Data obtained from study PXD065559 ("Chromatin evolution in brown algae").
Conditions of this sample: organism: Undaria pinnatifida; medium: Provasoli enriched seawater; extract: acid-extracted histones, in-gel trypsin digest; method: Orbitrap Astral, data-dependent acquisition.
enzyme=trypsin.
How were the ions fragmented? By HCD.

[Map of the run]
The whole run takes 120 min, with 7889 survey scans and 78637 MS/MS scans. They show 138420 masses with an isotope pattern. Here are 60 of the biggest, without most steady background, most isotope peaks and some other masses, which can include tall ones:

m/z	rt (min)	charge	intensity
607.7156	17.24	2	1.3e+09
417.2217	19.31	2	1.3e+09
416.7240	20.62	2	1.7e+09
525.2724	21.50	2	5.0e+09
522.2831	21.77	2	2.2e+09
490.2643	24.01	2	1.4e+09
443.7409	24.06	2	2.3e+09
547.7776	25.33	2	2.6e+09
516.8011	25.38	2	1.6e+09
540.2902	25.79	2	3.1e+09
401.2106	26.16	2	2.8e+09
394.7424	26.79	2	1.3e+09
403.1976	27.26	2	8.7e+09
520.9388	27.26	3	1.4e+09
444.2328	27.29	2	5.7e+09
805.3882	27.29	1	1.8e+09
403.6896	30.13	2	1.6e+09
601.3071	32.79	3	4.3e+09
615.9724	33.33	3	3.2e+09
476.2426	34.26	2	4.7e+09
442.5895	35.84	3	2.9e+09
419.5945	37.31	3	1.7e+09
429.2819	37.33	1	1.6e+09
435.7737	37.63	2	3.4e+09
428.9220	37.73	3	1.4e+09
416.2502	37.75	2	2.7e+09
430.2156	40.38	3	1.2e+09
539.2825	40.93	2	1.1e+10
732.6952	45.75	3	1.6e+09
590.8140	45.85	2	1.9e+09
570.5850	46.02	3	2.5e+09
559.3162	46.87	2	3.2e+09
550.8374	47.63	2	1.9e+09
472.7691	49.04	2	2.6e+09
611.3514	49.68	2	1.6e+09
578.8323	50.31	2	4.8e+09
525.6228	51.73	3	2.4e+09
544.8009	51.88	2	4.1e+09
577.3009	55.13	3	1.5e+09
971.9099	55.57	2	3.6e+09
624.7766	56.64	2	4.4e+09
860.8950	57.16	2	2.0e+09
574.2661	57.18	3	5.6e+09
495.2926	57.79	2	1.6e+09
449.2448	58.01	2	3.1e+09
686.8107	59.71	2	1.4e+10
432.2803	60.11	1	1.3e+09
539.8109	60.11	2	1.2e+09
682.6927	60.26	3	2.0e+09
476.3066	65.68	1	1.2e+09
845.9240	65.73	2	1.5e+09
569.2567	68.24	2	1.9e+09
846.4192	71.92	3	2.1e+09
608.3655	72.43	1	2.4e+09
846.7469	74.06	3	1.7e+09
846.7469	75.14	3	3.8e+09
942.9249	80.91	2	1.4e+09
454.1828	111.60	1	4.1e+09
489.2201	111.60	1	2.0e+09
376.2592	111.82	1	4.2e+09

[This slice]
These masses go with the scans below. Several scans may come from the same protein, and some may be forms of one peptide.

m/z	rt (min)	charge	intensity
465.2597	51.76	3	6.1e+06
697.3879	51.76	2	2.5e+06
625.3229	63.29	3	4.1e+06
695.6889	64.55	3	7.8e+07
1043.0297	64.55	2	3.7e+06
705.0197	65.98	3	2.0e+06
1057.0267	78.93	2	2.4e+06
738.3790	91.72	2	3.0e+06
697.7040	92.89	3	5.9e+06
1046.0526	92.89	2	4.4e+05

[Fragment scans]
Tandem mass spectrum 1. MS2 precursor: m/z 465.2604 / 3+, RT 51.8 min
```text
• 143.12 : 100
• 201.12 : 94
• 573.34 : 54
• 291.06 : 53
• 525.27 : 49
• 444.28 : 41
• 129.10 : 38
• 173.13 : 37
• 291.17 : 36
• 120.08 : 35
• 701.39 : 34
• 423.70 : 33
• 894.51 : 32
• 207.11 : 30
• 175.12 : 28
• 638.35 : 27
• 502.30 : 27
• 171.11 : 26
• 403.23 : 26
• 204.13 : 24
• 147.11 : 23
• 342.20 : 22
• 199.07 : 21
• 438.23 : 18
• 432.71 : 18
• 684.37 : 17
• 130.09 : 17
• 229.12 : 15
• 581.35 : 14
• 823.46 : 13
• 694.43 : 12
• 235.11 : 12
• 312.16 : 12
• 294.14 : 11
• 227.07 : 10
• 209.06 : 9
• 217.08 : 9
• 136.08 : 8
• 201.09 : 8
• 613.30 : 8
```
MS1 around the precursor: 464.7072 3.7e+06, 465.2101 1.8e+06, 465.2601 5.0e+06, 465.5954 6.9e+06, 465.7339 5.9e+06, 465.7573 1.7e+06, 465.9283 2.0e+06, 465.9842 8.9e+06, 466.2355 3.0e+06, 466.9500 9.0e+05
Ranking:
* GLESIAEIHPSIK (99%)
Peak identities: y1 +K at 147.11, y4 +PSI at 444.28, y5 +H at 581.35, y6 +I at 694.43, y8 +AE at 894.51, b2 +GL at 171.11, y1-H2O at 129.10, y1-NH3 at 130.09, y7-H2O++ at 403.23, a2 at 143.12

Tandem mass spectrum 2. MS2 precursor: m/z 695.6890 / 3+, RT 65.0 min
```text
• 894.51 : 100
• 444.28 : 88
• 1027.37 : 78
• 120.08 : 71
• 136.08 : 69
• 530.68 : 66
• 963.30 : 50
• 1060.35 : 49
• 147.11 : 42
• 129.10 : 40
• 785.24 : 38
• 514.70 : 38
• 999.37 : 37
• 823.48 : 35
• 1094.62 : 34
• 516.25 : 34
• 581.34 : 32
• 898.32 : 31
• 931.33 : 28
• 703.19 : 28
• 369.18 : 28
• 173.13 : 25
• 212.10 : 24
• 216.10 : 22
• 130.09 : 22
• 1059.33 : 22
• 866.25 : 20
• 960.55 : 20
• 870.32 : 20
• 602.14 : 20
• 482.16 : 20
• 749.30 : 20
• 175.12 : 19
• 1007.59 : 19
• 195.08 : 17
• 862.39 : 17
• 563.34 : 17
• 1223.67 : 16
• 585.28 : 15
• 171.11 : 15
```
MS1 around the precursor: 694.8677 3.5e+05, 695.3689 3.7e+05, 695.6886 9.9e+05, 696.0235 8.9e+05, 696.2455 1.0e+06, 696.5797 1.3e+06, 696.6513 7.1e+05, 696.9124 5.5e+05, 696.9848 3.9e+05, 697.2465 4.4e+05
Relative to scan 1, this peptide measures about 691.29 Da heavier. Recurring here: that scan's y1, y4, y5 and y8. Moved by the same mass: scan 1's b2 to 862.39 (b8 here).
Ranking:
* NPTTYDGLESIAEIHPSIK (99%)
Peak identities: y1 +K at 147.11, y4 +PSI at 444.28, y5 +H at 581.34, y7 +EI at 823.48, y8 +A at 894.51, y9 +I at 1007.59, y10 +S at 1094.62, y11 +E at 1223.67, b2 +NP at 212.10, b7 at 749.30, b8 +L at 862.39, y1-H2O at 129.10, y1-NH3 at 130.09, y5-H2O at 563.34, b2-NH3 at 195.08, Imm-Y at 136.08

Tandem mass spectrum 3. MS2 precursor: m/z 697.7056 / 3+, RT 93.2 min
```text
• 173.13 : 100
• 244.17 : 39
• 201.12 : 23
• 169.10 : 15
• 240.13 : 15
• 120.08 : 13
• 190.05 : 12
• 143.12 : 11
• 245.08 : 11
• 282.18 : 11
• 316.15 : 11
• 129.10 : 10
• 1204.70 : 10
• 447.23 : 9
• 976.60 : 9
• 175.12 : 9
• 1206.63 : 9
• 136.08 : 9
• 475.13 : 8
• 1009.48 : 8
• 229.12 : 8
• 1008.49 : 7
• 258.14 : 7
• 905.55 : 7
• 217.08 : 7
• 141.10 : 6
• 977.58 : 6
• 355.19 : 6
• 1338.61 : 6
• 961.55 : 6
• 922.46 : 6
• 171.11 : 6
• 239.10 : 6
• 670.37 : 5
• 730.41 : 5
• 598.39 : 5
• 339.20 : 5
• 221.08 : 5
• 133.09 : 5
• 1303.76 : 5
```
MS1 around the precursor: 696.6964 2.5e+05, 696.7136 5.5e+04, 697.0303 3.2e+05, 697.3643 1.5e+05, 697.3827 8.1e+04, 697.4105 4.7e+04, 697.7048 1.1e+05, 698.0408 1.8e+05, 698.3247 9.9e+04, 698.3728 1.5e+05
Ranking:
* SLDES[+27.9949]DLVDIAGHILLQPK (30%)
* [+27.9949]-SLDESDLVDIAGHILLQPK (5%)
* something unlisted (65%)
The doubt is over which residue is modified.
Peak identities for the leading candidate: y2 +PK at 244.17, y5 +LLQ at 598.39, y8 +GHI at 905.55, y11 +DIA at 1204.70, y12 +V at 1303.76, b2 +SL at 201.12, b3 +D at 316.15, y1-H2O at 129.10, y3-NH3 at 355.19, a2 at 173.13, internal DE-CO at 217.08, internal LD at 229.12, internal DE at 245.08, internal LQP at 339.20

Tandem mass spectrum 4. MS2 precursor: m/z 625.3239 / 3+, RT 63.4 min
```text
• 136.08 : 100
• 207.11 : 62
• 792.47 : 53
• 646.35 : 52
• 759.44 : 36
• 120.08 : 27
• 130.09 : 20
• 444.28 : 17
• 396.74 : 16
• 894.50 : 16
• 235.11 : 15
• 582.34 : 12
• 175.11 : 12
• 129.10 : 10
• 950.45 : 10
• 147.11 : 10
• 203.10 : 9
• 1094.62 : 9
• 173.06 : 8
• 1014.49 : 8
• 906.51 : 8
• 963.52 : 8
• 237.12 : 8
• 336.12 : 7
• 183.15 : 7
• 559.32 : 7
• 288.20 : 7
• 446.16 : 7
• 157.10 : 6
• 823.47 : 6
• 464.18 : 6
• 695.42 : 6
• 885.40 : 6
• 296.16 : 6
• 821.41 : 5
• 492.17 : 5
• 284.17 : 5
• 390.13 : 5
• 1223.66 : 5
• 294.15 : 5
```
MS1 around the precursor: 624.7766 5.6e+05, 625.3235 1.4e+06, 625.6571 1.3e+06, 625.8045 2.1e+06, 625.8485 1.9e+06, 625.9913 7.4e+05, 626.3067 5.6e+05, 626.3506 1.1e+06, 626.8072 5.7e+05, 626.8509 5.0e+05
Against scan 2, the neutral mass is about 211.10 Da lighter. Recurring here: that scan's y1, y4, y7, y8, y10 and y11.
Ranking:
* TTYDGLESIAEIHPSIK (90%)
Peak identities: y1 +K at 147.11, y4 +PSI at 444.28, y7 +EIH at 823.47, y8 +A at 894.50, y10 +SI at 1094.62, y11 +E at 1223.66, b2 +TT at 203.10, y1-H2O at 129.10, y1-NH3 at 130.09, a2 at 175.11, internal YDG at 336.12, Imm-Y at 136.08

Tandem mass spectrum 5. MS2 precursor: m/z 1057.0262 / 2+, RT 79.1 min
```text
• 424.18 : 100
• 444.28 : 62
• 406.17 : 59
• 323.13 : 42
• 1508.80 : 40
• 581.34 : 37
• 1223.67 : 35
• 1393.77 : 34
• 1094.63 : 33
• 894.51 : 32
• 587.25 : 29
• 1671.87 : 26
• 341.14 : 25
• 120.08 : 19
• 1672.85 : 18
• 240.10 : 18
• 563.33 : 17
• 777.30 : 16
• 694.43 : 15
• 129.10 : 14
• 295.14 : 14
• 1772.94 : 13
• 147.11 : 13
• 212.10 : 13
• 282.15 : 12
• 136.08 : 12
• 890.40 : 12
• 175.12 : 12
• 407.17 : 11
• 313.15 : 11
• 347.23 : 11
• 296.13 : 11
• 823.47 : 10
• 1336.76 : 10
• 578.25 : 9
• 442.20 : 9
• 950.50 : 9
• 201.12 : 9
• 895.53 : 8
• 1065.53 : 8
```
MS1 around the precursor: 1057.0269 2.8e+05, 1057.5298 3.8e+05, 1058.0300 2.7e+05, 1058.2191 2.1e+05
Compared with scan 2, this peptide measures about 27.99 Da heavier. Shared peaks include scan 2's y1, y4, y5, y7, y8, y10 and y11. Shifted by that mass: scan 2's b2 to 240.10, b7 to 777.30, b8 to 890.40.
Ranking:
* [+27.9949]-NPTTYDGLESIAEIHPSIK (80%)
* NPTT[+27.9949]YDGLESIAEIHPSIK (5%)
The doubt is over which residue is modified.
Peak identities for the leading candidate: y1 +K at 147.11, y3 +SI at 347.23, y4 +P at 444.28, y5 +H at 581.34, y6 +I at 694.43, y7 +E at 823.47, y8 +A at 894.51, y10 +SI at 1094.63, y11 +E at 1223.67, y12 +L at 1336.76, y13 +G at 1393.77, y14 +D at 1508.80, y15 +Y at 1671.87, y16 +T at 1772.94, b2 +[+27.9949]-NP at 240.10, b3 +T at 341.14, b4 +T at 442.20, b7 +YDG at 777.30, b8 +L at 890.40, y1-H2O at 129.10, y5-H2O at 563.33, b3-H2O at 323.13, b4-H2O at 424.18, b5-H2O at 587.25, a2 at 212.10, a3 at 313.15, internal SI at 201.12, Imm-Y at 136.08

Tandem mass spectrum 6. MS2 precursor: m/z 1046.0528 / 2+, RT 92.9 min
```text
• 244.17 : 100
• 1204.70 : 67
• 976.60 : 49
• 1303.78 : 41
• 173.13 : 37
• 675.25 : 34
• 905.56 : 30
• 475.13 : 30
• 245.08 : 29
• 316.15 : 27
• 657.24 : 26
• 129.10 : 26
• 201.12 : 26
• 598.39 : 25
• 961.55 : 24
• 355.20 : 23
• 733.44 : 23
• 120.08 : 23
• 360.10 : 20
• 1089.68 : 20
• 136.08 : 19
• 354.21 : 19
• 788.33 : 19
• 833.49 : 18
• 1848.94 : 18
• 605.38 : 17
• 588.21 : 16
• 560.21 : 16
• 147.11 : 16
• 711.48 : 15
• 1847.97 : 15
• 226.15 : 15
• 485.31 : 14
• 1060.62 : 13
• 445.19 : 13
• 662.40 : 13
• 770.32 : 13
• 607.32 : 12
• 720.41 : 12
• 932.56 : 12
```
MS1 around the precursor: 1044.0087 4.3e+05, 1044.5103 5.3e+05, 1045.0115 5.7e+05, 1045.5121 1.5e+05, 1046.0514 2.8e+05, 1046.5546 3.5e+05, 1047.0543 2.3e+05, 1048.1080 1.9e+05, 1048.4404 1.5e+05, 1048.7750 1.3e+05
Ranking:
* SLDES[+27.9949]DLVDIAGHILLQPK (90%)
Peak identities: y1 +K at 147.11, y2 +P at 244.17, y4 +LQ at 485.31, y5 +L at 598.39, y6 +I at 711.48, y8 +GH at 905.56, y9 +A at 976.60, y10 +I at 1089.68, y11 +D at 1204.70, y12 +V at 1303.78, b2 +SL at 201.12, b3 +D at 316.15, b4 +E at 445.19, b5 +S[+27.9949] at 560.21, b6 +D at 675.25, b7 +L at 788.33, b17 at 1847.97, y1-H2O at 129.10, y2-H2O at 226.15, y3-H2O at 354.21, y3-NH3 at 355.20, b6-H2O at 657.24, b7-H2O at 770.32, a2 at 173.13, internal DE at 245.08, internal DES[+27.9949] at 360.10, internal DES[+27.9949]D at 475.13

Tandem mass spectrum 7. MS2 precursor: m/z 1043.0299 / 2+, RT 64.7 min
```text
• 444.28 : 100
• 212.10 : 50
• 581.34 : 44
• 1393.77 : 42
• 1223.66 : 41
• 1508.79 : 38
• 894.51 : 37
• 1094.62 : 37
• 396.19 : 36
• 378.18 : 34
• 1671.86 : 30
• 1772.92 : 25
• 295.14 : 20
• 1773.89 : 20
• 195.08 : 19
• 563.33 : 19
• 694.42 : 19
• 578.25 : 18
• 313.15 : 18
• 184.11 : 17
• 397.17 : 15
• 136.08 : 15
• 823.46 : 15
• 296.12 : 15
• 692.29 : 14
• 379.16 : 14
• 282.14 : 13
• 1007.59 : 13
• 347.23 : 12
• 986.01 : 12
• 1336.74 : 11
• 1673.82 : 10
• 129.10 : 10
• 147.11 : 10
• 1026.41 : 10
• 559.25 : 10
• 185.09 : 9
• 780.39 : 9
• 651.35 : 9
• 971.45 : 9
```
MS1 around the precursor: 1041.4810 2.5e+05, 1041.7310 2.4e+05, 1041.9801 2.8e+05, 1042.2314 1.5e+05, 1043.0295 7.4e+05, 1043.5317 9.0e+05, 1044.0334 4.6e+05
The same neutral mass as scan 2, in a different charge state and at about the same time. Shared peaks include that scan's y1, y4, y5, y7, y8, y9, y10 and y11.
Ranking:
* NPTTYDGLESIAEIHPSIK (99%)
Peak identities: y1 +K at 147.11, y3 +SI at 347.23, y4 +P at 444.28, y5 +H at 581.34, y6 +I at 694.42, y7 +E at 823.46, y8 +A at 894.51, y9 +I at 1007.59, y10 +S at 1094.62, y11 +E at 1223.66, y12 +L at 1336.74, y13 +G at 1393.77, y14 +D at 1508.79, y15 +Y at 1671.86, y16 +T at 1772.92, y18++ +PT at 986.01, b2 +NP at 212.10, b3 +T at 313.15, b6 +TYD at 692.29, y1-H2O at 129.10, y5-H2O at 563.33, b2-NH3 at 195.08, b3-H2O at 295.14, b3-NH3 at 296.12, b4-H2O at 396.19, b4-NH3 at 397.17, b5-H2O at 559.25, a2 at 184.11, internal PS at 185.09, internal PTTYD at 578.25, Imm-Y at 136.08

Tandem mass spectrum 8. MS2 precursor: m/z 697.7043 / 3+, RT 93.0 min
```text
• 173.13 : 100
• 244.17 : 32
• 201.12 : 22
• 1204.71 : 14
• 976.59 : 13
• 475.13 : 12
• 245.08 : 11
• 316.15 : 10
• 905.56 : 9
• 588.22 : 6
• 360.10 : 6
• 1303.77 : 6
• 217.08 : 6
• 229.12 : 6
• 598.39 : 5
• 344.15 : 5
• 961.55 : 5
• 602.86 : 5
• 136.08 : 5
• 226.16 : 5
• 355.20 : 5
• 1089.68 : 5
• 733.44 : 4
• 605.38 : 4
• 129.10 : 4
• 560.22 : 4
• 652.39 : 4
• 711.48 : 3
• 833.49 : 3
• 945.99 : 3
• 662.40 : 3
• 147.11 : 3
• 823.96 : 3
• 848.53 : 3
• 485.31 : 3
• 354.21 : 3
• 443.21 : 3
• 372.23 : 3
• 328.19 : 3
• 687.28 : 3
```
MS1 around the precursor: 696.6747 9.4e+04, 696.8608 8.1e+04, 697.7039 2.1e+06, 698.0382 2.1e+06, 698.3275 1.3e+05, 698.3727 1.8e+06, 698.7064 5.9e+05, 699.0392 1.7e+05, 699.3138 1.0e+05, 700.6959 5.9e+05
Same neutral mass as scan 6, in a different charge state and at about the same time. Recurring here: scan 6's y4, y5, y6, y8, y9, y10, y11 and y12.
Ranking:
* SLDES[+27.9949]DLVDIAGHILLQPK (80%)
* [+27.9949]-SLDESDLVDIAGHILLQPK (5%)
The doubt is over which residue is modified.
Peak identities for the leading candidate: y1 +K at 147.11, y2 +P at 244.17, y3 +Q at 372.23, y4 +L at 485.31, y5 +L at 598.39, y6 +I at 711.48, y7 +H at 848.53, y8 +G at 905.56, y9 +A at 976.59, y10 +I at 1089.68, y11 +D at 1204.71, y11++ at 602.86, y12 +V at 1303.77, y12++ at 652.39, y15++ +S[+27.9949]DL at 823.96, y17++ +DE at 945.99, b2 +SL at 201.12, b3 +D at 316.15, b5 +ES[+27.9949] at 560.22, y1-H2O at 129.10, y2-H2O at 226.16, y3-H2O at 354.21, y3-NH3 at 355.20, a2 at 173.13, internal DE-CO at 217.08, internal LD at 229.12, internal DE at 245.08, internal DLV at 328.19, internal S[+27.9949]DL at 344.15, internal DES[+27.9949] at 360.10, internal S[+27.9949]DLV at 443.21, internal DES[+27.9949]D at 475.13

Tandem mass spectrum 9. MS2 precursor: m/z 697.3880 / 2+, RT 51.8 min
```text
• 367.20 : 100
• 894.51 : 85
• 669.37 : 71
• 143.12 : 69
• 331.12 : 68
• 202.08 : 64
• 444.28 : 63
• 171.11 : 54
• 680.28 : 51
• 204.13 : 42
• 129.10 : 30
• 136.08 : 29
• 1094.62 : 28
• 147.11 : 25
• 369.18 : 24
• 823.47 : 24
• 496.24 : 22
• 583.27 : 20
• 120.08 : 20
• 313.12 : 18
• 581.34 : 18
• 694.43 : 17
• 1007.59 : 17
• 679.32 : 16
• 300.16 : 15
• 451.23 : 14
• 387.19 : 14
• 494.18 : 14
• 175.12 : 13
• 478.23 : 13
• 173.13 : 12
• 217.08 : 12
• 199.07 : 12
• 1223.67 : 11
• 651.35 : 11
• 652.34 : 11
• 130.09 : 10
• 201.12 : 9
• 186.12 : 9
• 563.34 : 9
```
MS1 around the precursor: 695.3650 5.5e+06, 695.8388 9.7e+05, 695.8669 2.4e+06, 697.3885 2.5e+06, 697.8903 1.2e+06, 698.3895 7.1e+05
The same neutral mass as scan 1, in a different charge state and at about the same time. The peaks in common include that scan's b2, y1, y4, y5, y6 and y8.
Ranking:
* GLESIAEIHPSIK (99%)
Peak identities: y1 +K at 147.11, y4 +PSI at 444.28, y5 +H at 581.34, y6 +I at 694.43, y7 +E at 823.47, y8 +A at 894.51, y9 +I at 1007.59, y10 +S at 1094.62, y11 +E at 1223.67, b2 +GL at 171.11, b3 +E at 300.16, b4 +S at 387.19, y1-H2O at 129.10, y1-NH3 at 130.09, b4-H2O at 369.18, a2 at 143.12, internal SI-CO at 173.13, internal ES-H2O at 199.07, internal SI at 201.12, internal ES at 217.08, internal AEIH at 451.23

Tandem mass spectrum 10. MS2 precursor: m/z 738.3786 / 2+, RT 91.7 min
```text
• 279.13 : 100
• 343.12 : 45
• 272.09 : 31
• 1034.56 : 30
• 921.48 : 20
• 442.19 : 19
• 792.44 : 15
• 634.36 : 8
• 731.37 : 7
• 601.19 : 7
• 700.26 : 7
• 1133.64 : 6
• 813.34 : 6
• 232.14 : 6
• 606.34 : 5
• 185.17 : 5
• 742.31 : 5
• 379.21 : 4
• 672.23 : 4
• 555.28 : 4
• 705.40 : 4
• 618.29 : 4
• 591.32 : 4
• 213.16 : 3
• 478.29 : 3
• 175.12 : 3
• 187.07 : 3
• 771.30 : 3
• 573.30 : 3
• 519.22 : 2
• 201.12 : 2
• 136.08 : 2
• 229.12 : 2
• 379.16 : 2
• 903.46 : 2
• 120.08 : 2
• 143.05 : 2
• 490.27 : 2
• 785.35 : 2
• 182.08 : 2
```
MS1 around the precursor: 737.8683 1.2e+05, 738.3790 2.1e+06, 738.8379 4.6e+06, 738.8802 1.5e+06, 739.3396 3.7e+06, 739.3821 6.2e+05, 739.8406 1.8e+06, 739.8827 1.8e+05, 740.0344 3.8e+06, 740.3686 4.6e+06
Ranking: unassigned

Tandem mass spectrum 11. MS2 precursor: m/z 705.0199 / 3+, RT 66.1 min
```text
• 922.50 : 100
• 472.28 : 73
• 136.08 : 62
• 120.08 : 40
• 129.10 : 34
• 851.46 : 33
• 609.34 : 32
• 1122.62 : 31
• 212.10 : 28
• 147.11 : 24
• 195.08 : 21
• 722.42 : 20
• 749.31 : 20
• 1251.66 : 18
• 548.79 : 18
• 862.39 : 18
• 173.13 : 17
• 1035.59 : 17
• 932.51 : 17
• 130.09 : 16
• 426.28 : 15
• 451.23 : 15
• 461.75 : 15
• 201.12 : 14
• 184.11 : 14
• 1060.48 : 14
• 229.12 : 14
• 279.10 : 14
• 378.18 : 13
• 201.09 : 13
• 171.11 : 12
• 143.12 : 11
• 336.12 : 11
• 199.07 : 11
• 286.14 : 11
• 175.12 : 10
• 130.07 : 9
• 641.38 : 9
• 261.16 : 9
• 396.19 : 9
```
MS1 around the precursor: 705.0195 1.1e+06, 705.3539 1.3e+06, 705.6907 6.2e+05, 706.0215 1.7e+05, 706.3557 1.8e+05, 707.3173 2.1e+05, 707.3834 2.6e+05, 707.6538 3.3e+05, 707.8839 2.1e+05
Compared with scan 7, this peptide measures about 27.99 Da heavier. Shared peaks include scan 7's b2 and y1. Shifted by that mass: that scan's y4 to 472.28, y5 to 609.34, y6 to 722.42, y7 to 851.46, y8 to 922.50.
Ranking:
* NPTTYDGLESIAEIHPS[+27.9949]IK (85%)
* something unlisted (15%)
Peak identities: y1 +K at 147.11, y4 +PS[+27.9949]I at 472.28, y5 +H at 609.34, y6 +I at 722.42, y7 +E at 851.46, y8 +A at 922.50, y8++ at 461.75, y9 +I at 1035.59, y10 +S at 1122.62, y11 +E at 1251.66, b2 +NP at 212.10, b7 at 749.31, b8 +L at 862.39, y1-H2O at 129.10, y1-NH3 at 130.09, b2-NH3 at 195.08, b4-H2O at 396.19, a2 at 184.11, internal GL-CO at 143.12, internal GL at 171.11, internal SI-CO at 173.13, internal AE at 201.09, internal SI at 201.12, internal S[+27.9949]I at 229.12, internal YD at 279.10, internal DGL at 286.14, internal YDG at 336.12, internal AEIH at 451.23, Imm-Y at 136.08

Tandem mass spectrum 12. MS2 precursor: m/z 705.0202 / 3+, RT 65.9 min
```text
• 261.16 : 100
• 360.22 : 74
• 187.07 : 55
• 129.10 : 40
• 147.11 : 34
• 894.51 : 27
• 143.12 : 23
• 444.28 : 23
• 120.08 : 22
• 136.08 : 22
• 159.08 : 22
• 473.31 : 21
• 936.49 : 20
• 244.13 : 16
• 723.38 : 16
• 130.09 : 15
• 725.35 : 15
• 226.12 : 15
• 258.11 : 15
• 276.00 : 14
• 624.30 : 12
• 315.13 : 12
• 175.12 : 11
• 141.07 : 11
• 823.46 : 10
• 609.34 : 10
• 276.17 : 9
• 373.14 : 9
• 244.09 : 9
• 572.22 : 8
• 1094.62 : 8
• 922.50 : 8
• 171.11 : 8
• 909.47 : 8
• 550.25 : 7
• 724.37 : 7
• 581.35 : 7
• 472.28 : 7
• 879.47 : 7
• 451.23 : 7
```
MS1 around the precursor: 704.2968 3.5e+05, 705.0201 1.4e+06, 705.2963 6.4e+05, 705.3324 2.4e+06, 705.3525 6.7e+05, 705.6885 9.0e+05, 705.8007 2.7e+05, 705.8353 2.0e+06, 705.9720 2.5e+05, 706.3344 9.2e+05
Ranking:
* [+27.9949]-NPTTYDGLESIAEIHPSIK (35%)
* something unlisted (65%)
Peak identities: y1 +K at 147.11, y4 +PSI at 444.28, y8 at 894.51, y10 +SI at 1094.62, y1-H2O at 129.10, y1-NH3 at 130.09, Imm-Y at 136.08

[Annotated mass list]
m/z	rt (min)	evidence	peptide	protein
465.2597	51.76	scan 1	GLESIAEIHPSIK	psbV
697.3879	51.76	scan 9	GLESIAEIHPSIK	psbV
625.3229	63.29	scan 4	TTYDGLESIAEIHPSIK	psbV
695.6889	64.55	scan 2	NPTTYDGLESIAEIHPSIK	psbV
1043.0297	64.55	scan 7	NPTTYDGLESIAEIHPSIK	psbV
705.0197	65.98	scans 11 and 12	NPTTYDGLESIAEIHPS[+27.9949]IK	psbV
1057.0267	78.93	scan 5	[+27.9949]-NPTTYDGLESIAEIHPSIK (site uncertain)	psbV
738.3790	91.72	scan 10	not assigned	-
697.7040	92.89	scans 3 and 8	SLDES[+27.9949]DLVDIAGHILLQPK (site uncertain)	psbV
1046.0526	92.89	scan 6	SLDES[+27.9949]DLVDIAGHILLQPK	psbV

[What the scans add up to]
- Scans 1, 2, 4, 5, 6, 7, 8, 9 and 11: 4 peptides of Photosystem II cytochrome c550 (psbV, A0A6B7IKI5, Scytosiphon promiscuus). These scans cover residues 100-118 and 128-146 of its 159 residues. Scans 3 and 12 may belong here too.